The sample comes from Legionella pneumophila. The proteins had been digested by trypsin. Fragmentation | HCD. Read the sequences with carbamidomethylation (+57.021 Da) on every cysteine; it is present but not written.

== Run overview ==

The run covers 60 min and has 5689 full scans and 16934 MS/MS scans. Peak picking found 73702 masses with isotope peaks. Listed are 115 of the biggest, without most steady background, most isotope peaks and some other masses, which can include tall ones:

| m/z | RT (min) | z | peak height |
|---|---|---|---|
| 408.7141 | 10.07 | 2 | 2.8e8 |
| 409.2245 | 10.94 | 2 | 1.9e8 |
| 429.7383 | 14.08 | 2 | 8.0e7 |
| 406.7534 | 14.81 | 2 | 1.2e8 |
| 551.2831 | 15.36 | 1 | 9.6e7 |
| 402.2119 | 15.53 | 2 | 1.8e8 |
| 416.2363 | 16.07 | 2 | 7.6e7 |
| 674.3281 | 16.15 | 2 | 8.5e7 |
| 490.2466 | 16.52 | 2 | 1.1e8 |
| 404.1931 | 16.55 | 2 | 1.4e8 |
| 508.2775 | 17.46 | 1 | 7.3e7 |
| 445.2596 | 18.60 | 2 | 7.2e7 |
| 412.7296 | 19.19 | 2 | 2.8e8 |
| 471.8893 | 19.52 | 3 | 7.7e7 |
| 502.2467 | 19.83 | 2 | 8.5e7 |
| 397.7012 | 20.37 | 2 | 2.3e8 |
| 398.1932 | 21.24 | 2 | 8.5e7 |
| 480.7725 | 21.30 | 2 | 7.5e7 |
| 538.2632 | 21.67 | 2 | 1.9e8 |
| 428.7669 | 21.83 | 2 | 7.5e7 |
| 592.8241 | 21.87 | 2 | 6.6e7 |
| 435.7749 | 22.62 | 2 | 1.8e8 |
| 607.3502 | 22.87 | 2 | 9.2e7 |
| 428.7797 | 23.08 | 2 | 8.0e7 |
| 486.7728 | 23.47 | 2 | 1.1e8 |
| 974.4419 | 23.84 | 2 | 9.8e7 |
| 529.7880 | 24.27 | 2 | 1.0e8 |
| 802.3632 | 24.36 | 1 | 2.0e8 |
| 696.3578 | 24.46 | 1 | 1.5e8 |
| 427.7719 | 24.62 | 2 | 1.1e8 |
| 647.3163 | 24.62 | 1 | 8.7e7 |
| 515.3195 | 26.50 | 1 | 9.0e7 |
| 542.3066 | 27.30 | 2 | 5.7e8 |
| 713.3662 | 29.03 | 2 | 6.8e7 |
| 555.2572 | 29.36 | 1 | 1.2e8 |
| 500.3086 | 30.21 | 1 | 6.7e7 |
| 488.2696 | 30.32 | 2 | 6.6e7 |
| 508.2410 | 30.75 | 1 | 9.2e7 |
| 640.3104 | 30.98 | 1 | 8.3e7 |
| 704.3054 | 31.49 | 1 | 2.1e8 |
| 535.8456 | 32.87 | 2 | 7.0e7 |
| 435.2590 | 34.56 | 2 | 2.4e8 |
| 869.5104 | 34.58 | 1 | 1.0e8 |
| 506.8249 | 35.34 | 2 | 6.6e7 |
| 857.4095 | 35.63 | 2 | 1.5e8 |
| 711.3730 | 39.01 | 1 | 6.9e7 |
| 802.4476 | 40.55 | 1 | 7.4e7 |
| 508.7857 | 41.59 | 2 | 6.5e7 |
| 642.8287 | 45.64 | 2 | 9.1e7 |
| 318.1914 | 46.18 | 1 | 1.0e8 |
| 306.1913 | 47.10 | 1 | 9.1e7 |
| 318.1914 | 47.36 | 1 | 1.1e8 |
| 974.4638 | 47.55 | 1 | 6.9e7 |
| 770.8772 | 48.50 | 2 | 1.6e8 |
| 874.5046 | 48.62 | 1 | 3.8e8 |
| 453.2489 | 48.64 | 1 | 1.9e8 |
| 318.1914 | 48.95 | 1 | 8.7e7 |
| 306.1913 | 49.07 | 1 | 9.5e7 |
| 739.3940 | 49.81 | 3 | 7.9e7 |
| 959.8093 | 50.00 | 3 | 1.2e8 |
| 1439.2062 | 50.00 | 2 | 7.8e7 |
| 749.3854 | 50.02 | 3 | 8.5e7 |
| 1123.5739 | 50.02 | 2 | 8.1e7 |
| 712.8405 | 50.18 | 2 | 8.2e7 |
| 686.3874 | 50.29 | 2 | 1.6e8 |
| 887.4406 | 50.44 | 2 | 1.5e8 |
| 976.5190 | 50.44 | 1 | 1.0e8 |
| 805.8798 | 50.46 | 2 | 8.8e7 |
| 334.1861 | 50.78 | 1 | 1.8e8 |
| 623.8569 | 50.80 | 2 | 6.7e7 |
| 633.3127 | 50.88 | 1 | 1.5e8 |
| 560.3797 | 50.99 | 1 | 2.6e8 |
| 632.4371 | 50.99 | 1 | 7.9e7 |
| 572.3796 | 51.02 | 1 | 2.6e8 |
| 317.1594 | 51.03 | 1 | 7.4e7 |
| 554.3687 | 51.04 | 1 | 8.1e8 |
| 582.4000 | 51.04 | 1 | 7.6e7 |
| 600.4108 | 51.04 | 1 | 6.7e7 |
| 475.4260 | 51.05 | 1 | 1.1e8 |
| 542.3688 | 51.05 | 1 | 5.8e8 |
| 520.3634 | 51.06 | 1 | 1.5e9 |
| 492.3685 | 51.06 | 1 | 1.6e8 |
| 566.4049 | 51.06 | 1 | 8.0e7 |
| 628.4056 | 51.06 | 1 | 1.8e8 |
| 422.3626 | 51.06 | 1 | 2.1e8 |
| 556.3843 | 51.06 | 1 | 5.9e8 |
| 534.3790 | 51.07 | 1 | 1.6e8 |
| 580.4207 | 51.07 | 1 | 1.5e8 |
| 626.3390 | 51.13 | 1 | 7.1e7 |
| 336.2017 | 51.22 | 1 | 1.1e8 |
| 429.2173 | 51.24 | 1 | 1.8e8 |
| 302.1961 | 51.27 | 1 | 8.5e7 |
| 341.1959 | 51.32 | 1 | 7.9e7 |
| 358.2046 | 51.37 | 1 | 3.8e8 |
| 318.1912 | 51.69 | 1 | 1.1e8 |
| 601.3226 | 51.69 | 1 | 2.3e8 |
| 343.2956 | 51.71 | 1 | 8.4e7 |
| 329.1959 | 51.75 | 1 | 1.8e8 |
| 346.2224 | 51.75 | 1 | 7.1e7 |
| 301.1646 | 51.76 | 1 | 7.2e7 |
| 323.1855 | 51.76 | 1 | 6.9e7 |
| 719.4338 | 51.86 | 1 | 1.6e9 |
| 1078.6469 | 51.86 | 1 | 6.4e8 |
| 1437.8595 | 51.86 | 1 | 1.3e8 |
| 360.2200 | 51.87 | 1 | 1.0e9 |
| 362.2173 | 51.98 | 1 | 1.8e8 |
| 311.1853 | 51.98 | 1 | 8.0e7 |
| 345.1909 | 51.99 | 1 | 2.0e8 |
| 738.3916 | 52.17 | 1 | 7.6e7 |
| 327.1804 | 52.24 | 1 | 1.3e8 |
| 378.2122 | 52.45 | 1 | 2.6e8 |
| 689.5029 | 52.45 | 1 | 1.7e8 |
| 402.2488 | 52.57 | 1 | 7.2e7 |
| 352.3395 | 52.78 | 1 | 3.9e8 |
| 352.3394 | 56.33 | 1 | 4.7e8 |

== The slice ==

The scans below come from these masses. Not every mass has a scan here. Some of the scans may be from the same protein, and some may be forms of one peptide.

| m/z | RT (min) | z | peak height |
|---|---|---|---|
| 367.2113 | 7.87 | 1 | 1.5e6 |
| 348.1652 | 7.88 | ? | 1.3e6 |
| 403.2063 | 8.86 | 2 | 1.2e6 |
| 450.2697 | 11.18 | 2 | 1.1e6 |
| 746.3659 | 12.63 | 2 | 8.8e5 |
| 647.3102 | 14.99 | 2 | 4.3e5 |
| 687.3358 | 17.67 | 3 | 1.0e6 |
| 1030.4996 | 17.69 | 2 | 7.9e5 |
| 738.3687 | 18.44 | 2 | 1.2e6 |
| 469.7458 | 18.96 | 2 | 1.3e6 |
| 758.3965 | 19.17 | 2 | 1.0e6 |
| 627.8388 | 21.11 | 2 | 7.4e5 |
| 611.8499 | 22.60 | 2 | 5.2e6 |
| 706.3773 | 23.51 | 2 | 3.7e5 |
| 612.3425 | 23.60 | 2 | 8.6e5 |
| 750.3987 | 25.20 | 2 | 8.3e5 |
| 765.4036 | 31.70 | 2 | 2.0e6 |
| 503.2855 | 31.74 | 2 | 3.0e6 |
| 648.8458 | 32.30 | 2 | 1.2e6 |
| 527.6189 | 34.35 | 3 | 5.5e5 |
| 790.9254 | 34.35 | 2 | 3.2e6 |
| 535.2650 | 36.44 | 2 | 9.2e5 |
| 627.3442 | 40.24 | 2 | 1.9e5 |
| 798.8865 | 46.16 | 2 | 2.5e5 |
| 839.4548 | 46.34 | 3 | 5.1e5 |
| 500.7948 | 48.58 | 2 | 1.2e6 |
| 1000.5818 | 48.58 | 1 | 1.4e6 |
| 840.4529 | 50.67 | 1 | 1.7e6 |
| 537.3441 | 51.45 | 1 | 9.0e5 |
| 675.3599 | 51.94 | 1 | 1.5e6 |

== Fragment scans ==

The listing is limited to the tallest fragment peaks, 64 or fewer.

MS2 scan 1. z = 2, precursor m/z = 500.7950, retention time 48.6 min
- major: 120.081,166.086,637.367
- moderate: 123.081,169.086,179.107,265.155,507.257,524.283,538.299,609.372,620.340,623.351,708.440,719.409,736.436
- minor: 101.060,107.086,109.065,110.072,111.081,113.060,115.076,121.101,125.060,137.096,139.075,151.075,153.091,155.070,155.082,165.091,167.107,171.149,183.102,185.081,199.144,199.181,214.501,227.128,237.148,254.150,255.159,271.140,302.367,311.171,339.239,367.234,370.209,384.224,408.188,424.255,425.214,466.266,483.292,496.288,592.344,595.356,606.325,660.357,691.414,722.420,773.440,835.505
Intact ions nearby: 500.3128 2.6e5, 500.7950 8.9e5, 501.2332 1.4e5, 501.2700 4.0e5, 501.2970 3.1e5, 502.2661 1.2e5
What each peak is:
- immonium F, 120.081
- int. PG, 155.082
- y1, 166.086
- int. VV-CO, 171.149
- int. VV, 199.144
- int. PGV, 254.150
- y2, 265.155
- int. VGN, 271.140
- int. PGVG, 311.171
- a4, 339.239
- b4, 367.234
- int. VGNV, 370.209
- b5, 424.255
- int. PGVGN, 425.214
- int. PGVGNV, 524.283
- b6, 538.299
- a7, 609.372
- b7-NH3, 620.340
- b7, 637.367
- a8, 708.440
- b8-NH3, 719.409
- b8, 736.436
- b9, 835.505
Best candidate: LPGVGNVVVF - confident
Source protein: Efflux pump membrane transporter (JBJ86_00030, A0AAN5PCV6)

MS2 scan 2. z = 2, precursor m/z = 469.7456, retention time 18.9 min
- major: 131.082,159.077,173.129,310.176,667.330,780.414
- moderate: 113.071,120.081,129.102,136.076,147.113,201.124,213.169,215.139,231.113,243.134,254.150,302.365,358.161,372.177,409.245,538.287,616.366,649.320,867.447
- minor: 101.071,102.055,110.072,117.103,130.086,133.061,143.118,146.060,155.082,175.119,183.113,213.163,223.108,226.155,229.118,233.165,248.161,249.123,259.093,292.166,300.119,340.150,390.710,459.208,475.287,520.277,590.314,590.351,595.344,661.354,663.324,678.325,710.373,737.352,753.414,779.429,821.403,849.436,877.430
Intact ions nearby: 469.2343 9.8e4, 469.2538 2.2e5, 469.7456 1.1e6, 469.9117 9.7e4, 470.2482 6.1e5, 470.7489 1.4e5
What each peak is:
- immonium E, 102.055
- y1-H2O, 129.102
- y1-NH3, 130.086
- a2, 131.082
- immonium Y, 136.076
- y1, 147.113
- b2, 159.077
- int. SI-CO, 173.129
- int. SI-H2O, 183.113
- int. SI, 201.124
- int. IE-CO, 215.139
- int. EV, 229.118
- int. IE, 243.134
- b3-H2O, 254.150
- int. EE, 259.093
- y2-H2O, 292.166
- y2, 310.176
- int. EEV-H2O, 340.150
- int. EEV, 358.161
- int. IEE, 372.177
- y6^2, 390.710
- y3, 409.245
- int. SIEE, 459.208
- y4-H2O, 520.277
- y4, 538.287
- y5-H2O, 649.320
- y5, 667.330
- y6, 780.414
- y7-H2O, 849.436
- y7, 867.447
Best candidate: ASIEEVYK - confident
Source protein: Efflux pump membrane transporter (JBJ86_00030, A0AAN5PCV6)

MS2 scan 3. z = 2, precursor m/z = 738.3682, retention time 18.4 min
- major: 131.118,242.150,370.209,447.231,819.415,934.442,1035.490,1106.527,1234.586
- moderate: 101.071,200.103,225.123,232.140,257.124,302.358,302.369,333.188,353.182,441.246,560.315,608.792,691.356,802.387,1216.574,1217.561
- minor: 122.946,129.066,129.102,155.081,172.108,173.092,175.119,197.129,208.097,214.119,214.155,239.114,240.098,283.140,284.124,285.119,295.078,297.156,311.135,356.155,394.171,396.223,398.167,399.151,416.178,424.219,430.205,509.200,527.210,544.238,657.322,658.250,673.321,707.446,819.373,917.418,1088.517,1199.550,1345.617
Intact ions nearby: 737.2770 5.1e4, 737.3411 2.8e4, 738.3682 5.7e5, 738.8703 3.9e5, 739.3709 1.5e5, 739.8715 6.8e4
What each peak is:
- immonium Q, 101.071
- int. AT-H2O, 155.081
- int. QA-CO, 172.108
- int. AT, 173.092
- y1, 175.119
- int. QA, 200.103
- a2, 214.155
- b2-NH3, 225.123
- y2, 232.140
- b2, 242.150
- int. QQ, 257.124
- y3, 333.188
- b3-NH3, 353.182
- b3, 370.209
- int. QATD, 416.178
- b4-NH3, 424.219
- y4-NH3, 430.205
- b4, 441.246
- y4, 447.231
- y5, 560.315
- y11-H2O^2, 608.792
- b6, 657.322
- y6, 691.356
- y7-NH3, 802.387
- y7, 819.415
- y8-NH3, 917.418
- y8, 934.442
- y9, 1035.490
- y10-H2O, 1088.517
- y10, 1106.527
- y11-H2O, 1216.574
- y11-NH3, 1217.561
- y11, 1234.586
- y12-NH3, 1345.617
Best candidate: LQQATDQMINTGR - confident
Source protein: Efflux pump membrane transporter (JBJ86_00030, A0AAN5PCV6)

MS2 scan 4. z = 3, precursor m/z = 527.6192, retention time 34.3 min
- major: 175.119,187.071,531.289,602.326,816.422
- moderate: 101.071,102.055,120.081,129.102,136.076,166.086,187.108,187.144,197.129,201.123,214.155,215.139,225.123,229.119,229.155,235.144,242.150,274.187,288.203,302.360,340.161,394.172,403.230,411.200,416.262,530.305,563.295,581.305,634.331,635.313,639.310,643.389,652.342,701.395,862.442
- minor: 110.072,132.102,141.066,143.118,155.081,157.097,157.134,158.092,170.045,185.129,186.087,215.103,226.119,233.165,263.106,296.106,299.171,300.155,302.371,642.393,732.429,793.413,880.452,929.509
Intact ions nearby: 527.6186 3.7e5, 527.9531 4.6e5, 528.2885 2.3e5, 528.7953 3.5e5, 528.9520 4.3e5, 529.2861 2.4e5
What each peak is:
- a1, 101.071
- immonium E, 102.055
- int. PG, 155.081
- int. AL-CO, 157.134
- y1-NH3, 158.092
- y1, 175.119
- int. AL, 185.129
- int. AN, 186.087
- int. DV-CO, 187.108
- int. LD-CO, 201.123
- a2, 214.155
- int. DV, 215.103
- b2-NH3, 225.123
- int. PGA, 226.119
- int. LD, 229.119
- b2, 242.150
- y2, 274.187
- int. NAL, 299.171
- int. ALD, 300.155
- int. PGAN, 340.161
- y3, 403.230
- int. PGANA, 411.200
- y4, 531.289
- b6-H2O, 563.295
- b6, 581.305
- y5, 602.326
- b7-H2O, 634.331
- b7-NH3, 635.313
- b7, 652.342
- y6, 701.395
- y7, 816.422
- b9-H2O, 862.442
- b9, 880.452
- y8, 929.509
Best candidate: QLPGANALDVAQEVR - confident
Source protein: Efflux pump membrane transporter (JBJ86_00030, A0AAN5PCV6)

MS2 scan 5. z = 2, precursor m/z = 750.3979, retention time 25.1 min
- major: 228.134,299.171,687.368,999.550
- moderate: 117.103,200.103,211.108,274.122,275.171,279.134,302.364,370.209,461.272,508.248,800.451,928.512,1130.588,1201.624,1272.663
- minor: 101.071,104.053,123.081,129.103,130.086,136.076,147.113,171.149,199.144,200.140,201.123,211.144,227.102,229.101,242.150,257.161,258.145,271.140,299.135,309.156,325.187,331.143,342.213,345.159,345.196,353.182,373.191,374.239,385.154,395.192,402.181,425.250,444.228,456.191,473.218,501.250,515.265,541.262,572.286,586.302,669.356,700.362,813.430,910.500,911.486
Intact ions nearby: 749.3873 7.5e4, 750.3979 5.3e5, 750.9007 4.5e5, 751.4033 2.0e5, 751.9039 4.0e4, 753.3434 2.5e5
What each peak is:
- immonium Q, 101.071
- immonium M, 104.053
- y1-H2O, 129.103
- y1-NH3, 130.086
- y1, 147.113
- int. QA, 200.103
- a2, 200.140
- b2-NH3, 211.108
- int. LP, 211.144
- int. PE, 227.102
- b2, 228.134
- int. QL, 242.150
- y2-H2O, 257.161
- y2-NH3, 258.145
- int. QAA, 271.140
- int. AAM, 274.122
- y2, 275.171
- b3, 299.171
- int. MAQ, 331.143
- a4, 342.213
- int. AAMA, 345.159
- b4-NH3, 353.182
- b4, 370.209
- y3, 374.239
- int. QAAM, 402.181
- int. MAQL, 444.228
- y4, 461.272
- b5, 501.250
- int. PESVQ, 541.262
- b6, 572.286
- y6-H2O, 669.356
- y6, 687.368
- y7, 800.451
- b8, 813.430
- y8-NH3, 911.486
- y8, 928.512
- y9, 999.550
- y10, 1130.588
- y11, 1201.624
- y12, 1272.663
Best candidate: VQAAMAQLPESVQK - confident
Source protein: Efflux pump membrane transporter (JBJ86_00030, A0AAN5PCV6)

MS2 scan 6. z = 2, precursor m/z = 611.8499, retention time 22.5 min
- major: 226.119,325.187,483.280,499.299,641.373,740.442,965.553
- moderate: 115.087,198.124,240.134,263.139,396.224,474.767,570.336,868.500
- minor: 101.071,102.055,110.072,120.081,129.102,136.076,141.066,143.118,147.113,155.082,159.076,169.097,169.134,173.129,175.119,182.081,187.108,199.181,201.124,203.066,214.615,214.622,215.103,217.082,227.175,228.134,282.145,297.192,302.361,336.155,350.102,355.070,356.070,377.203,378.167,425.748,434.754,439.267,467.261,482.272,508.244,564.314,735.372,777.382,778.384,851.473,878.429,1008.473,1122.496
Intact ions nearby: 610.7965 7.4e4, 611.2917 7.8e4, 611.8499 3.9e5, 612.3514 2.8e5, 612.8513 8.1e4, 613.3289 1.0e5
What each peak is:
- immonium Q, 101.071
- b2-H2O, 141.066
- b2, 159.076
- int. AP, 169.097
- y1, 175.119
- int. SV, 187.108
- int. PQ-CO, 198.124
- int. PQ, 226.119
- int. QV, 228.134
- b3-H2O, 240.134
- int. VPQ, 325.187
- int. PQVA, 396.224
- y8^2, 434.754
- int. PQVAA, 467.261
- y9-NH3^2, 474.767
- y4-NH3, 482.272
- y9^2, 483.280
- y4, 499.299
- b6-H2O, 564.314
- y5, 570.336
- y6, 641.373
- y7, 740.442
- y8-NH3, 851.473
- y8, 868.500
- y9, 965.553
Best candidate: ASVPQVAAPINR - confident
Source protein: Efflux pump membrane transporter (JBJ86_00030, A0AAN5PCV6)

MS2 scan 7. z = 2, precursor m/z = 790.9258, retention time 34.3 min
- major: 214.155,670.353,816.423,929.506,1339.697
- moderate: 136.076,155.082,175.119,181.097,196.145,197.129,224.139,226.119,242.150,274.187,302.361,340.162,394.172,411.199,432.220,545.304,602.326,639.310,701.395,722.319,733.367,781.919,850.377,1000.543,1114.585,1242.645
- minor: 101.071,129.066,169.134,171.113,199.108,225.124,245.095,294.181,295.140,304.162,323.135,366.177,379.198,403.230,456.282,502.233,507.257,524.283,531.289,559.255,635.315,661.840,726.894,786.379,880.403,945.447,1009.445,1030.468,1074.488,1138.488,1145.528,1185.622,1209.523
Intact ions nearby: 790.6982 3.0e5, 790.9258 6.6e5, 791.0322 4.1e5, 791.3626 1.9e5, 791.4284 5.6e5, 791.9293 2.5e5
Same neutral mass as scan 4, in a different charge state and at about the same time. Shared peaks include scan 4's y1, y2, y3, y4, y5, y6, y7 and y8.
What each peak is:
- a1, 101.071
- int. GA, 129.066
- int. PG, 155.082
- int. VA, 171.113
- y1, 175.119
- a2, 214.155
- b2-H2O, 224.139
- b2-NH3, 225.124
- int. PGA, 226.119
- b2, 242.150
- y2, 274.187
- int. PGAN, 340.162
- b4-NH3, 379.198
- y3, 403.230
- int. PGANA, 411.199
- int. PGANAL, 524.283
- y4, 531.289
- y5, 602.326
- b7-NH3, 635.315
- y13-NH3^2, 661.840
- y13^2, 670.353
- y6, 701.395
- y14^2, 726.894
- parent-H2O^2, 781.919
- y7, 816.423
- y8, 929.506
- y9, 1000.543
- y10, 1114.585
- y11, 1185.622
- y12, 1242.645
- y13, 1339.697
Best candidate: QLPGANALDVAQEVR - confident
Source protein: Efflux pump membrane transporter (JBJ86_00030, A0AAN5PCV6)

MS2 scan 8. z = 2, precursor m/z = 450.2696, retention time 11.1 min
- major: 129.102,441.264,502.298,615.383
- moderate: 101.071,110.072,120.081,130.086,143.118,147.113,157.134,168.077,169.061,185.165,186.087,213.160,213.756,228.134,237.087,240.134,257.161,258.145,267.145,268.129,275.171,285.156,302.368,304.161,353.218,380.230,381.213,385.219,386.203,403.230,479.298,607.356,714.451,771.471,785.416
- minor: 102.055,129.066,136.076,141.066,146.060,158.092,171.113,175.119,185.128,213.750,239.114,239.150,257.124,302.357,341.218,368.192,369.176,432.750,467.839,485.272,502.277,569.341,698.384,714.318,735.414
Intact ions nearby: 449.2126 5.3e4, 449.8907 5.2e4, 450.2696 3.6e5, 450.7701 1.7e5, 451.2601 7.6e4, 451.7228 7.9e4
What each peak is:
- a1, 101.071
- y1-H2O, 129.102
- y1-NH3, 130.086
- y1, 147.113
- a2, 158.092
- b2-H2O, 168.077
- b2-NH3, 169.061
- int. VI-CO, 185.165
- b2, 186.087
- int. VI, 213.160
- int. VQ, 228.134
- int. QQ, 257.124
- a3, 257.161
- y2-NH3, 258.145
- b3-H2O, 267.145
- b3-NH3, 268.129
- y2, 275.171
- b3, 285.156
- int. IVQ, 341.218
- b4-H2O, 380.230
- b4-NH3, 381.213
- y3-H2O, 385.219
- y3-NH3, 386.203
- y3, 403.230
- parent-H2O^2, 441.264
- b5-H2O, 479.298
- y4-NH3, 485.272
- y4, 502.298
- b6-H2O, 607.356
- y5, 615.383
- y6, 714.451
- b7-H2O, 735.414
- y7, 771.471
Best candidate: QGVIVQQK - confident
Source protein: Efflux pump membrane transporter (JBJ86_00030, A0AAN5PCV6)

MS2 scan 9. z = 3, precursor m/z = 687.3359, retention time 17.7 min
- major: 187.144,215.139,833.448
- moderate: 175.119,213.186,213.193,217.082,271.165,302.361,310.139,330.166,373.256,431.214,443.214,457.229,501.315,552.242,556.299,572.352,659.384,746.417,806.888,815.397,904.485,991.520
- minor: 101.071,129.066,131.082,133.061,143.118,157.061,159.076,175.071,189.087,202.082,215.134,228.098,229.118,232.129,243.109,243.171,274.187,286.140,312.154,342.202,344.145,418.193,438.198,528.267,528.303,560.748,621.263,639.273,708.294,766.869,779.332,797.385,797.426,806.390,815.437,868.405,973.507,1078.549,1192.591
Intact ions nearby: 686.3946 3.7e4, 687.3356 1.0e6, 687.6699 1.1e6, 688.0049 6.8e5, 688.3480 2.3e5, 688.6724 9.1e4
What each peak is:
- immonium Q, 101.071
- int. SA-CO, 131.082
- int. SS-H2O, 157.061
- int. SA, 159.076
- int. SS, 175.071
- y1, 175.119
- a2, 187.144
- int. DT-CO, 189.087
- int. NS, 202.082
- b2, 215.139
- int. DT, 217.082
- int. ID, 229.118
- int. QN, 243.109
- y2, 274.187
- int. PPD, 310.139
- b3-H2O, 312.154
- b3, 330.166
- y3, 373.256
- b4, 431.214
- int. PPDQ, 438.198
- y4, 501.315
- b5, 528.267
- int. PPDQN, 552.242
- y5, 572.352
- int. PPDQNS, 639.273
- y6, 659.384
- y7, 746.417
- y15^2, 766.869
- y16-H2O^2, 806.390
- y16-NH3^2, 806.888
- y16^2, 815.397
- y8-H2O, 815.437
- y8, 833.448
- b8, 868.405
- y9, 904.485
- y10-H2O, 973.507
- y10, 991.520
- y11, 1078.549
- y12, 1192.591
Best candidate: TIDTPPDQNSSASSSAQVVR - confident
Source protein: Efflux pump membrane transporter (JBJ86_00030, A0AAN5PCV6)

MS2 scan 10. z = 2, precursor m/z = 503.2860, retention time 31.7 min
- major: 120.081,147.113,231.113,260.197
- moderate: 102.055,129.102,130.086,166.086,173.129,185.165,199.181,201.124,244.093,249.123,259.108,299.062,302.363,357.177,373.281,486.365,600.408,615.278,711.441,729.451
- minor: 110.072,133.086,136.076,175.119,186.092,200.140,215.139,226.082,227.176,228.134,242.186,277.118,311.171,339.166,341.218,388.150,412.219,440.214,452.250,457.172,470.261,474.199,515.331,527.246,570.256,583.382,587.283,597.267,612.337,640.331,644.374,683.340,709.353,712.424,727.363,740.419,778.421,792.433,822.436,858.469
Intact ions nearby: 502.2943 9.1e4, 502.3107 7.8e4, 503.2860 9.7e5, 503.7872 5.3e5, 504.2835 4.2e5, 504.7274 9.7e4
What each peak is:
- a1, 102.055
- immonium F, 120.081
- y1-H2O, 129.102
- y1-NH3, 130.086
- y1, 147.113
- int. II-CO, 199.181
- int. NI-CO, 200.140
- int. EN-H2O, 226.082
- int. II, 227.176
- int. NI, 228.134
- y2-H2O, 242.186
- int. EN, 244.093
- a2, 249.123
- b2-H2O, 259.108
- y2, 260.197
- b2, 277.118
- int. ENI-H2O, 339.166
- int. NII, 341.218
- int. ENI, 357.177
- y3, 373.281
- b3-H2O, 388.150
- int. ENII, 470.261
- y4, 486.365
- y5-NH3, 583.382
- y5, 600.408
- b5-H2O, 615.278
- y6-H2O, 711.441
- y6-NH3, 712.424
- y6, 729.451
Best candidate: EFENIIIK - confident
Source protein: Efflux pump membrane transporter (JBJ86_00030, A0AAN5PCV6)

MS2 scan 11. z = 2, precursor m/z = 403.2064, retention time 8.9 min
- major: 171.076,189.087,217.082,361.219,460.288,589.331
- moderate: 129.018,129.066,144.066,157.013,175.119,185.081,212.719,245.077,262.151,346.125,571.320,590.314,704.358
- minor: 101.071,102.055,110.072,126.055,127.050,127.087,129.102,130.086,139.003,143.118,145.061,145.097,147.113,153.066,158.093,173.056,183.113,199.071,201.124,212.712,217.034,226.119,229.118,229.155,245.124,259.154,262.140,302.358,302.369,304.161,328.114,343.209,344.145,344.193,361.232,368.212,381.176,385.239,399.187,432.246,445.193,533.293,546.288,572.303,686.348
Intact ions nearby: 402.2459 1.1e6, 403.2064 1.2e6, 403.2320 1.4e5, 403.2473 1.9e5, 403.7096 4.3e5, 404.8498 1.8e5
What each peak is:
- immonium E, 102.055
- y1-NH3, 158.093
- y1, 175.119
- a2, 189.087
- b2-H2O, 199.071
- int. EV-CO, 201.124
- b2, 217.082
- int. EV, 229.118
- int. DE, 245.077
- y2-NH3, 245.124
- y2, 262.151
- b3-H2O, 328.114
- y3-H2O, 343.209
- int. DEV, 344.145
- y3-NH3, 344.193
- b3, 346.125
- y3, 361.219
- b4, 445.193
- y4, 460.288
- y5-H2O, 571.320
- y5-NH3, 572.303
- y5, 589.331
- y6-H2O, 686.348
- y6, 704.358
Best candidate: TDEVVSR - confident
Source protein: Efflux pump membrane transporter (JBJ86_00030, A0AAN5PCV6)

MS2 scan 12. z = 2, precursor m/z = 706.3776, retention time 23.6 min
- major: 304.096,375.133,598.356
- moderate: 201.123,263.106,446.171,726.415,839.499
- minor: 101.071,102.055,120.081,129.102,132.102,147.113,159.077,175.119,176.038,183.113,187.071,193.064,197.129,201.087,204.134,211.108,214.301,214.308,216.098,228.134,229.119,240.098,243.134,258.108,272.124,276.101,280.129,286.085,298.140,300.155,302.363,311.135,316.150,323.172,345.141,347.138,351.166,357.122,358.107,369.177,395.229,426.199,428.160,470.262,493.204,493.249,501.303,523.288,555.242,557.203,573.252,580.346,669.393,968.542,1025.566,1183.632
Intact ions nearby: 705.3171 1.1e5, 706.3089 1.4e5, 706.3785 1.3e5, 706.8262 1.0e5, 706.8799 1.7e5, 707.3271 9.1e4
What each peak is:
- a1, 102.055
- y1-H2O, 129.102
- y1, 147.113
- a2, 201.123
- y2, 204.134
- b2-H2O, 211.108
- int. SAG, 216.098
- b2, 229.119
- int. AGQ[Deamidated], 258.108
- b3-H2O, 298.140
- int. GQ[Deamidated]L, 300.155
- b3, 316.150
- int. GAPP, 323.172
- int. SAGQ[Deamidated], 345.141
- b4-H2O, 369.177
- int. PPTV, 395.229
- b5-H2O, 426.199
- y5, 501.303
- b6-H2O, 555.242
- b6, 573.252
- y6-H2O, 580.346
- y6, 598.356
- y7, 669.393
- y8, 726.415
- y9, 839.499
- y10, 968.542
- y11, 1025.566
- y13, 1183.632
Best candidate: EVSAGQ[Deamidated]LGAPPTVGK - confident
Source protein: Efflux pump membrane transporter (JBJ86_00030, A0AAN5PCV6)

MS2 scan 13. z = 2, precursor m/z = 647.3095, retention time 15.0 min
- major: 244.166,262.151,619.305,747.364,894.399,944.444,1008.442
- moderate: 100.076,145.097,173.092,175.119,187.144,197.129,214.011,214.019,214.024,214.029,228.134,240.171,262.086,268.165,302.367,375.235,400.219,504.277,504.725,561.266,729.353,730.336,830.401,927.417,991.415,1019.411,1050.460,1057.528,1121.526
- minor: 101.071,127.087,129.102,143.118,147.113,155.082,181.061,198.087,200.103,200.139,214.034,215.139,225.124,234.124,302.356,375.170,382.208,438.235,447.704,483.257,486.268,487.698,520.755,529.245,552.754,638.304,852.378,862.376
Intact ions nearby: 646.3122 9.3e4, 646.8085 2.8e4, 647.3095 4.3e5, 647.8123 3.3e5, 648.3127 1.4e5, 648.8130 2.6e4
What each peak is:
- immonium Q, 101.071
- a2, 145.097
- b2-H2O, 155.082
- b2, 173.092
- y1, 175.119
- int. TI-CO, 187.144
- int. TI-H2O, 197.129
- int. IN-CO, 200.139
- int. TI, 215.139
- int. IN, 228.134
- int. NM[Oxidation], 262.086
- y2, 262.151
- b3-H2O, 268.165
- int. INM[Oxidation], 375.170
- y3, 375.235
- b4-H2O, 382.208
- b4, 400.219
- y7^2, 447.704
- b5-CH4SO, 483.257
- y4-H2O, 486.268
- y4, 504.277
- y8^2, 504.725
- b5-H2O, 529.245
- y9-NH3^2, 552.754
- y9^2, 561.266
- y5, 619.305
- parent-H2O^2, 638.304
- y6-H2O, 729.353
- y6-NH3, 730.336
- y6, 747.364
- y7-CH4SO, 830.401
- y7, 894.399
- y8-CH4SO, 944.444
- y8-NH3, 991.415
- y8, 1008.442
- y9-CH4SO, 1057.528
- y9, 1121.526
Best candidate: ATINM[Oxidation]QDELSR - confident
Source protein: Efflux pump membrane transporter (JBJ86_00030, A0AAN5PCV6)

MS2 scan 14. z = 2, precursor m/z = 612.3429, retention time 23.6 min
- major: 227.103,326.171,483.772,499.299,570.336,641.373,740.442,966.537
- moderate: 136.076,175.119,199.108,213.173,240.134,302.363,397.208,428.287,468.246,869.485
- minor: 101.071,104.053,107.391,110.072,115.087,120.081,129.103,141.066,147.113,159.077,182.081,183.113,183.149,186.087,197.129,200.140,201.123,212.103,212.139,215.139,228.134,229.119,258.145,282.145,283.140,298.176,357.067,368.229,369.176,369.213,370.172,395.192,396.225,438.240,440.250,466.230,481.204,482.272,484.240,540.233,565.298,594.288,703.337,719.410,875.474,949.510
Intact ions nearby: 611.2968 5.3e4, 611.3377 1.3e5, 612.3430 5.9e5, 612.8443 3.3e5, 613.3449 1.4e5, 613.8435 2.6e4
Compared with scan 6, the neutral mass is about 0.99 Da heavier. The peaks in common include that scan's b2, y1, y4, y5, y6 and y7. Moved by the same mass, divided by the ion's charge: scan 6's y8 to 869.485, y9 to 966.537, y9^2 to 483.772.
What each peak is:
- b2-H2O, 141.066
- b2, 159.077
- y1, 175.119
- int. VP, 197.129
- int. PQ[Deamidated]-CO, 199.108
- int. IN-CO, 200.140
- int. Q[Deamidated]V-CO, 201.123
- int. PQ[Deamidated], 227.103
- int. IN, 228.134
- int. Q[Deamidated]V, 229.119
- b3-H2O, 240.134
- b3, 258.145
- int. VPQ[Deamidated], 326.171
- int. APIN, 396.225
- int. PQ[Deamidated]VA, 397.208
- b5-H2O, 466.230
- int. PQ[Deamidated]VAA, 468.246
- y4-NH3, 482.272
- y9^2, 483.772
- b5, 484.240
- y4, 499.299
- b6-H2O, 565.298
- y5, 570.336
- y6, 641.373
- y7, 740.442
- y8, 869.485
- y9-NH3, 949.510
- y9, 966.537
Best candidate: ASVPQ[Deamidated]VAAPINR - confident
Source protein: Efflux pump membrane transporter (JBJ86_00030, A0AAN5PCV6)

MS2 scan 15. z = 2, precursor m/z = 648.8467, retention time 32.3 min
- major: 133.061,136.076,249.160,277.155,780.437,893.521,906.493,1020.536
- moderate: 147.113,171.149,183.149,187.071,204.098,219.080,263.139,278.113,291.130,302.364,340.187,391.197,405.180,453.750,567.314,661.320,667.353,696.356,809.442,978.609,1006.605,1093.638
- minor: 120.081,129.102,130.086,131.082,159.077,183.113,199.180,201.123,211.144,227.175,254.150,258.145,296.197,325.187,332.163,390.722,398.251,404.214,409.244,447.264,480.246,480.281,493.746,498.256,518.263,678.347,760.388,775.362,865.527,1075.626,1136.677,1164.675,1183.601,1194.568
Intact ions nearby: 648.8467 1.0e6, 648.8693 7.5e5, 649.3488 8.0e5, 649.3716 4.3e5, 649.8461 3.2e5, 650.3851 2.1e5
What each peak is:
- y1-H2O, 129.102
- y1-NH3, 130.086
- int. SA-CO, 131.082
- immonium Y, 136.076
- y1, 147.113
- int. SA, 159.077
- int. PI-CO, 183.149
- int. PI, 211.144
- a2, 249.160
- int. YV, 263.139
- b2, 277.155
- int. YN, 278.113
- int. NPI, 325.187
- int. PIE, 340.187
- b3, 391.197
- y3, 409.244
- y8^2, 453.750
- y4, 480.281
- int. PIESA, 498.256
- y5, 567.314
- int. PIESAY, 661.320
- y6-H2O, 678.347
- y6, 696.356
- y7, 809.442
- y8, 906.493
- y9, 1020.536
- y10, 1183.601
Best candidate: IYNPIESAYVK - confident
Source protein: Efflux pump membrane transporter (JBJ86_00030, A0AAN5PCV6)

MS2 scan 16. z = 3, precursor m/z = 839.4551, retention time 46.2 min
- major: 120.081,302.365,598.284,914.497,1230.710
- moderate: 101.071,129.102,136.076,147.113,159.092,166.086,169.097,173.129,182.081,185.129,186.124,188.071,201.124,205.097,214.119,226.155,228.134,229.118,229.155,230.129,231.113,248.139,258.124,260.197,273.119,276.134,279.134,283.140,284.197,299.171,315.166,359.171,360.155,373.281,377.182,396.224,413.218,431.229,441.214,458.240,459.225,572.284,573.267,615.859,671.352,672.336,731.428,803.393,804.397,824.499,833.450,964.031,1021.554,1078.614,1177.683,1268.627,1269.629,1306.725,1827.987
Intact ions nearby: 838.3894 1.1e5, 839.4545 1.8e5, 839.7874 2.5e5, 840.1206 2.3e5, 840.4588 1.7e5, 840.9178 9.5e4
Relative to scan 10, this peptide measures about 1510.79 Da heavier. Shared peaks include scan 10's y1, y2 and y3.
What each peak is:
- a1, 101.071
- immonium F, 120.081
- y1-H2O, 129.102
- y1, 147.113
- int. TV-CO, 173.129
- int. VN-CO, 186.124
- int. TV, 201.124
- int. VN, 214.119
- int. PK, 226.155
- int. NI, 228.134
- a2, 248.139
- b2-H2O, 258.124
- y2, 260.197
- b2, 276.134
- int. PGQ, 283.140
- int. GQL, 299.171
- int. TVN, 315.166
- b3-H2O, 359.171
- b3-NH3, 360.155
- y3, 373.281
- b3, 377.182
- int. PGQL, 396.224
- b4-H2O, 458.240
- b4-NH3, 459.225
- b5-H2O, 572.284
- b5-NH3, 573.267
- int. PGQLSD, 598.284
- y10^2, 615.859
- b6-H2O, 671.352
- b6-NH3, 672.336
- parent-H2O^3, 833.450
- y16^2, 914.497
- y17^2, 964.031
- y10, 1230.710
- b12-H2O, 1268.627
- b12-H2O+i, 1269.629
- y16, 1827.987
Best candidate: QFTVNVPGQLSDPKEFENIIIK - probable
Source protein: Efflux pump membrane transporter (JBJ86_00030, A0AAN5PCV6)

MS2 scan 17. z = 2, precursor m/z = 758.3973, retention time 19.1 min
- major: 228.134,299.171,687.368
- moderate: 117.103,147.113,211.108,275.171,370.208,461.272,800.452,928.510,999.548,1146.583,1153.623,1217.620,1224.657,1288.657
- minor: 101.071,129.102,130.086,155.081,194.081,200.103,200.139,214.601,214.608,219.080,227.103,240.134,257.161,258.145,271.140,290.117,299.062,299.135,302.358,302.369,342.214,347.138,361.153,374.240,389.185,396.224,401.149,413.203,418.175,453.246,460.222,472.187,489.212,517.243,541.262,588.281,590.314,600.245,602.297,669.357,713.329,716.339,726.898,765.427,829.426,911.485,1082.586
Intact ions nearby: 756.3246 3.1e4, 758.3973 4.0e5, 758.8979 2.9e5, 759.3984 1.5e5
Compared with scan 5, the neutral mass is about 16.00 Da heavier. The peaks in common include that scan's y1, y2, y3, y4, y6, y7, y8 and y9. Shifted by that mass: that scan's b5 to 517.243, b6 to 588.281, b8 to 829.426, y10 to 1146.583, y11 to 1217.620.
What each peak is:
- immonium Q, 101.071
- y1-H2O, 129.102
- y1-NH3, 130.086
- y1, 147.113
- int. QA, 200.103
- a2, 200.139
- b2-NH3, 211.108
- int. AM[Oxidation], 219.080
- int. PE, 227.103
- b2, 228.134
- y2-H2O, 257.161
- y2-NH3, 258.145
- int. QAA, 271.140
- y2, 275.171
- int. AAM[Oxidation], 290.117
- b3, 299.171
- a4, 342.214
- int. M[Oxidation]AQ, 347.138
- int. AAM[Oxidation]A, 361.153
- b4, 370.208
- y3, 374.240
- int. PESV, 413.203
- int. QAAM[Oxidation], 418.175
- b5-CH4SO, 453.246
- int. M[Oxidation]AQL, 460.222
- y4, 461.272
- b5, 517.243
- int. PESVQ, 541.262
- b6, 588.281
- y5, 590.314
- y6-H2O, 669.357
- y6, 687.368
- b7, 716.339
- b8-CH4SO, 765.427
- y7, 800.452
- b8, 829.426
- y8-NH3, 911.485
- y8, 928.510
- y9, 999.548
- y10-CH4SO, 1082.586
- y10, 1146.583
- y11-CH4SO, 1153.623
- y11, 1217.620
- y12-CH4SO, 1224.657
- y12, 1288.657
Best candidate: VQAAM[Oxidation]AQLPESVQK - confident
Source protein: Efflux pump membrane transporter (JBJ86_00030, A0AAN5PCV6)

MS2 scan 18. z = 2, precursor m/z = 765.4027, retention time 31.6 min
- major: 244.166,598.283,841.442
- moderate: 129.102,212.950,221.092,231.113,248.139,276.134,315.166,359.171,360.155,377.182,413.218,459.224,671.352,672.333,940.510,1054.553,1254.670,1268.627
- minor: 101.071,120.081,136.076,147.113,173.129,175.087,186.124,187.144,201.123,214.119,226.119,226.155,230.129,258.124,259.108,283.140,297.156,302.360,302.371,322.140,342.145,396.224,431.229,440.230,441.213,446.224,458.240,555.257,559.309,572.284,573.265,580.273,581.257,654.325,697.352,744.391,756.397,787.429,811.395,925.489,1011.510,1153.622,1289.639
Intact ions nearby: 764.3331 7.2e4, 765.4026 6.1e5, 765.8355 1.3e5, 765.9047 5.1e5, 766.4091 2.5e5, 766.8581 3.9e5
Against scan 16, this peptide measures about 986.55 Da lighter. Shared peaks include that scan's b2, b3 and y1. Moved by the same mass: scan 16's y16 to 841.442 (y8 here).
What each peak is:
- a1, 101.071
- immonium F, 120.081
- y1-H2O, 129.102
- y1, 147.113
- int. TV-CO, 173.129
- int. VN-CO, 186.124
- int. TV, 201.123
- int. VN, 214.119
- y2-H2O, 226.155
- y2, 244.166
- a2, 248.139
- b2-H2O, 258.124
- b2-NH3, 259.108
- b2, 276.134
- int. PGQ, 283.140
- int. TVN-H2O, 297.156
- int. TVN, 315.166
- b3-H2O, 359.171
- b3-NH3, 360.155
- b3, 377.182
- int. PGQL, 396.224
- y4, 446.224
- b4-H2O, 458.240
- b4-NH3, 459.224
- y5, 559.309
- b5-H2O, 572.284
- b5-NH3, 573.265
- int. PGQLSD, 598.283
- b6-H2O, 671.352
- b6-NH3, 672.333
- y7, 744.391
- parent-H2O^2, 756.397
- y8, 841.442
- y9, 940.510
- y10, 1054.553
- y11, 1153.622
- y12, 1254.670
- b12-H2O, 1268.627
Best candidate: QFTVNVPGQLSDPK - confident
Source protein: Efflux pump membrane transporter (JBJ86_00030, A0AAN5PCV6)

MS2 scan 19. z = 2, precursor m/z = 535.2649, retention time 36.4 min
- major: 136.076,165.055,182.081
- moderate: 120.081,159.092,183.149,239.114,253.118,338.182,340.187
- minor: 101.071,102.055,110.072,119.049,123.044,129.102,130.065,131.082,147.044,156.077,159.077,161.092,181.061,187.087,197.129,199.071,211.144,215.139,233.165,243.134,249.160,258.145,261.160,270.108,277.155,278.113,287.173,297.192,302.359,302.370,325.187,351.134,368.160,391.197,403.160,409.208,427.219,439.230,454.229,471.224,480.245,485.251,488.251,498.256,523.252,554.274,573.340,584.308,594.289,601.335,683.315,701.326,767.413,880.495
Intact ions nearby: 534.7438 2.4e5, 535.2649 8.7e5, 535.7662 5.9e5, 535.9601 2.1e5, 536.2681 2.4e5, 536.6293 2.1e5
Relative to scan 15, this peptide measures about 227.16 Da lighter. Shared peaks include scan 15's b2 and b3. Shifted by that mass: that scan's y3 to 182.081 (y1 here), y4 to 253.118 (y2 here).
What each peak is:
- immonium E, 102.055
- immonium Y, 136.076
- y1, 182.081
- a2, 249.160
- y2, 253.118
- b2, 277.155
- int. NPI, 325.187
- int. PIE, 340.187
- b3, 391.197
- int. PIES, 427.219
- int. NPIE, 454.229
- b4-NH3, 471.224
- b4, 488.251
- int. PIESA, 498.256
- a5, 573.340
- b5-NH3, 584.308
- b5, 601.335
Best candidate: IYNPIESAY - confident
Source protein: Efflux pump membrane transporter (JBJ86_00030, A0AAN5PCV6)

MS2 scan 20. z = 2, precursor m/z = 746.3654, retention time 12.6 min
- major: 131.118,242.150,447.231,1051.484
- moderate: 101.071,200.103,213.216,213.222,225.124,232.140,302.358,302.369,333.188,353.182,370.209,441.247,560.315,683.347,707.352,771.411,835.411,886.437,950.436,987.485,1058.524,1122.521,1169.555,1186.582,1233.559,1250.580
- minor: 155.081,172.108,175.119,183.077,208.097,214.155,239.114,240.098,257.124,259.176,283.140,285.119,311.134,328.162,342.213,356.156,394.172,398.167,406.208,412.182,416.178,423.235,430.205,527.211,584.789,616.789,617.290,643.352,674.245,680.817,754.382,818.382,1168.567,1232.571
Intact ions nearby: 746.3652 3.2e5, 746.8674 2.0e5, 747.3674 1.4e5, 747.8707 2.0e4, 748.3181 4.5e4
Against scan 3, the neutral mass is about 15.99 Da heavier. The peaks in common include that scan's b2, b3, b4, y1, y2, y3, y4 and y5. Shifted by that mass: that scan's y6 to 707.352, y7 to 835.411, y8 to 950.436, y9 to 1051.484, y10 to 1122.521.
What each peak is:
- immonium Q, 101.071
- int. QA-CO, 172.108
- y1, 175.119
- int. QA, 200.103
- a2, 214.155
- b2-NH3, 225.124
- y2, 232.140
- b2, 242.150
- int. QQ, 257.124
- int. QQA, 328.162
- y3, 333.188
- a3, 342.213
- b3-NH3, 353.182
- b3, 370.209
- int. QATD, 416.178
- b4-H2O, 423.235
- y4-NH3, 430.205
- b4, 441.247
- y4, 447.231
- y5, 560.315
- y11-H2O^2, 616.789
- y11-H2O^2+i, 617.290
- y6-CH4SO, 643.352
- y12-H2O^2, 680.817
- y6, 707.352
- y7-CH4SO, 771.411
- y7-NH3, 818.382
- y7, 835.411
- y8-CH4SO, 886.437
- y8, 950.436
- y9-CH4SO, 987.485
- y9, 1051.484
- y10-CH4SO, 1058.524
- y10, 1122.521
- y11-CH4SO, 1186.582
- y11-H2O, 1232.571
- y11-NH3, 1233.559
- y11, 1250.580
Best candidate: LQQATDQM[Oxidation]INTGR - confident
Source protein: Efflux pump membrane transporter (JBJ86_00030, A0AAN5PCV6)

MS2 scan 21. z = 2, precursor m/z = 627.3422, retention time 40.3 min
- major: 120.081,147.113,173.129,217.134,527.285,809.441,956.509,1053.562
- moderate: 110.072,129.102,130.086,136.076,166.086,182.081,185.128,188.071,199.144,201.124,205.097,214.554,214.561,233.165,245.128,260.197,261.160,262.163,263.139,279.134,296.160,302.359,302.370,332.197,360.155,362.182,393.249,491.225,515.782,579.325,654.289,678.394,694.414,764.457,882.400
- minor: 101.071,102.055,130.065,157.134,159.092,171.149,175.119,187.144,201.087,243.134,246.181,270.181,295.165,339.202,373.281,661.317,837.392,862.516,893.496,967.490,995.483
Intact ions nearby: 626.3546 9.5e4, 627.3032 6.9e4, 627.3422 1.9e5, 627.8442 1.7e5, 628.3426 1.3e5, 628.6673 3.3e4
What each peak is:
- immonium F, 120.081
- y1-H2O, 129.102
- y1-NH3, 130.086
- y1, 147.113
- a2, 173.129
- b2, 201.124
- int. PF-CO, 217.134
- int. PF, 245.128
- y2, 246.181
- a3, 270.181
- int. PFD, 360.155
- y3, 393.249
- y9^2, 527.285
- b6, 661.317
- y6, 694.414
- y7, 809.441
- y8, 956.509
- y9, 1053.562
Best candidate: SIPFDTTVFVK - confident
Source protein: Efflux pump membrane transporter (JBJ86_00030, A0AAN5PCV6)

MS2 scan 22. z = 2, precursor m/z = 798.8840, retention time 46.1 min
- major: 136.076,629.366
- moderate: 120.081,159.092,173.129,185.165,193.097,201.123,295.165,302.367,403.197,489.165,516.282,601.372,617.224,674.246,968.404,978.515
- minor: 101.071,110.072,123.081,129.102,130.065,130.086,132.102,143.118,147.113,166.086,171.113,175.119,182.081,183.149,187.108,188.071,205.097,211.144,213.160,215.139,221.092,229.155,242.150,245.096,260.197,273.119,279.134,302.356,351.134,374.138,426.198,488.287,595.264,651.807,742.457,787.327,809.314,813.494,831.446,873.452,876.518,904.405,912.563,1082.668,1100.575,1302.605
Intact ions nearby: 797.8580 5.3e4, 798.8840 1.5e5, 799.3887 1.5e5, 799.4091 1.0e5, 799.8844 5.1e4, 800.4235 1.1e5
What each peak is:
- immonium Q, 101.071
- immonium F, 120.081
- y1, 132.102
- immonium Y, 136.076
- a2, 183.149
- b2, 211.144
- y2, 295.165
- int. PM[Oxidation]E, 374.138
- int. PTGF, 403.197
- a5, 488.287
- int. PM[Oxidation]ED, 489.165
- b5, 516.282
- a6, 601.372
- int. PM[Oxidation]EDQ, 617.224
- b6, 629.366
- int. PM[Oxidation]EDQG, 674.246
- b8, 873.452
- y8-CH4SO, 904.405
- y8, 968.404
- b12, 1302.605
Best candidate: IPTGFIPM[Oxidation]EDQGYL - confident
Source protein: Efflux pump membrane transporter (JBJ86_00030, A0AAN5PCV6)

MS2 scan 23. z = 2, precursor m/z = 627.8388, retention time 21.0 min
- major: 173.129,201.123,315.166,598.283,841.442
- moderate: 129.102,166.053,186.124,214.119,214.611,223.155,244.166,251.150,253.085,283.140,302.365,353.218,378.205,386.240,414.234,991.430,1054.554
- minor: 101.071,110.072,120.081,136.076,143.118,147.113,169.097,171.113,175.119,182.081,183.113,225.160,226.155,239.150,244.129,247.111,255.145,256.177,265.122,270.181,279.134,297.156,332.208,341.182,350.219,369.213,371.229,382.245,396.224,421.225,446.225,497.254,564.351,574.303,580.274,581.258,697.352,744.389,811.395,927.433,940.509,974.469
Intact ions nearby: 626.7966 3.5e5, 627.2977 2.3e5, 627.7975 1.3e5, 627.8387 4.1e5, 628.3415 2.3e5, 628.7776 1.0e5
Compared with scan 18, this peptide measures about 275.13 Da lighter. Recurring here: scan 18's y1, y2, y4, y7, y8, y9 and y10.
What each peak is:
- immonium Q, 101.071
- y1-H2O, 129.102
- y1, 147.113
- a2, 173.129
- b2-H2O, 183.113
- int. VN-CO, 186.124
- b2, 201.123
- int. VN, 214.119
- y2-H2O, 226.155
- y2, 244.166
- int. PGQ, 283.140
- b3-H2O, 297.156
- b3, 315.166
- y3-H2O, 341.182
- a4, 386.240
- b4-H2O, 396.224
- b4, 414.234
- y8^2, 421.225
- y4, 446.225
- int. PGQLSD, 598.283
- y7, 744.389
- y8, 841.442
- y9, 940.509
- y10, 1054.554
Best candidate: TVNVPGQLSDPK - confident
Source protein: Efflux pump membrane transporter (JBJ86_00030, A0AAN5PCV6)

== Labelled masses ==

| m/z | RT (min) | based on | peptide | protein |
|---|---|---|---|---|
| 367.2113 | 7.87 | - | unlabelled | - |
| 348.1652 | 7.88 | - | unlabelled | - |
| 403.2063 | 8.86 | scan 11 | TDEVVSR | Efflux pump membrane transporter (A0AAN5PCV6) |
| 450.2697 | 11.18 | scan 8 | QGVIVQQK | Efflux pump membrane transporter (A0AAN5PCV6) |
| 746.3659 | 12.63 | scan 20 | LQQATDQM[Oxidation]INTGR | Efflux pump membrane transporter (A0AAN5PCV6) |
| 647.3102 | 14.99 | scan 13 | ATINM[Oxidation]QDELSR | Efflux pump membrane transporter (A0AAN5PCV6) |
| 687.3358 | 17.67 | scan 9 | TIDTPPDQNSSASSSAQVVR | Efflux pump membrane transporter (A0AAN5PCV6) |
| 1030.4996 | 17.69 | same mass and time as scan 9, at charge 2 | TIDTPPDQNSSASSSAQVVR | Efflux pump membrane transporter (A0AAN5PCV6) |
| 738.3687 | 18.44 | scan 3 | LQQATDQMINTGR | Efflux pump membrane transporter (A0AAN5PCV6) |
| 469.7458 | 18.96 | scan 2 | ASIEEVYK | Efflux pump membrane transporter (A0AAN5PCV6) |
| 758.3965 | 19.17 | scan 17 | VQAAM[Oxidation]AQLPESVQK | Efflux pump membrane transporter (A0AAN5PCV6) |
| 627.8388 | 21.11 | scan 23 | TVNVPGQLSDPK | Efflux pump membrane transporter (A0AAN5PCV6) |
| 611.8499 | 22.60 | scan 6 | ASVPQVAAPINR | Efflux pump membrane transporter (A0AAN5PCV6) |
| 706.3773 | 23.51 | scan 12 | EVSAGQ[Deamidated]LGAPPTVGK | Efflux pump membrane transporter (A0AAN5PCV6) |
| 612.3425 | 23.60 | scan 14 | ASVPQ[Deamidated]VAAPINR | Efflux pump membrane transporter (A0AAN5PCV6) |
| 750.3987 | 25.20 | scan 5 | VQAAMAQLPESVQK | Efflux pump membrane transporter (A0AAN5PCV6) |
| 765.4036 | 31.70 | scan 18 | QFTVNVPGQLSDPK | Efflux pump membrane transporter (A0AAN5PCV6) |
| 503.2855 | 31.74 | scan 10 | EFENIIIK | Efflux pump membrane transporter (A0AAN5PCV6) |
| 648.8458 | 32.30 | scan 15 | IYNPIESAYVK | Efflux pump membrane transporter (A0AAN5PCV6) |
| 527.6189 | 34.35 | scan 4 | QLPGANALDVAQEVR | Efflux pump membrane transporter (A0AAN5PCV6) |
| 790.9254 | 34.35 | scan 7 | QLPGANALDVAQEVR | Efflux pump membrane transporter (A0AAN5PCV6) |
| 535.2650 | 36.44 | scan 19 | IYNPIESAY | Efflux pump membrane transporter (A0AAN5PCV6) |
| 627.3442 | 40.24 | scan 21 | SIPFDTTVFVK | Efflux pump membrane transporter (A0AAN5PCV6) |
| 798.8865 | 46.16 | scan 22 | IPTGFIPM[Oxidation]EDQGYL | Efflux pump membrane transporter (A0AAN5PCV6) |
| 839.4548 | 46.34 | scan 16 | QFTVNVPGQLSDPKEFENIIIK | Efflux pump membrane transporter (A0AAN5PCV6) |
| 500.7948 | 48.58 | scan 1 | LPGVGNVVVF | Efflux pump membrane transporter (A0AAN5PCV6) |
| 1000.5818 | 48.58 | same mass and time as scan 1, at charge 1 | LPGVGNVVVF | Efflux pump membrane transporter (A0AAN5PCV6) |
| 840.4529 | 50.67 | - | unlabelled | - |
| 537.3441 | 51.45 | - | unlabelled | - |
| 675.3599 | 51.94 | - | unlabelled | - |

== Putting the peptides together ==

- Scans 1, 2, 3, 4, 5, 6, 7, 8, 9, 10, 11, 12, 13, 14, 15, 16, 17, 18, 19, 20, 21, 22 and 23: 19 peptides of Efflux pump membrane transporter (JBJ86_00030, A0AAN5PCV6). These scans cover residues 112-133, 159-179, 215-229, 233-274, 306-320, 337-355, 528-538, 568-581, 596-602, 705-717 and 731-742 of its 1050 residues.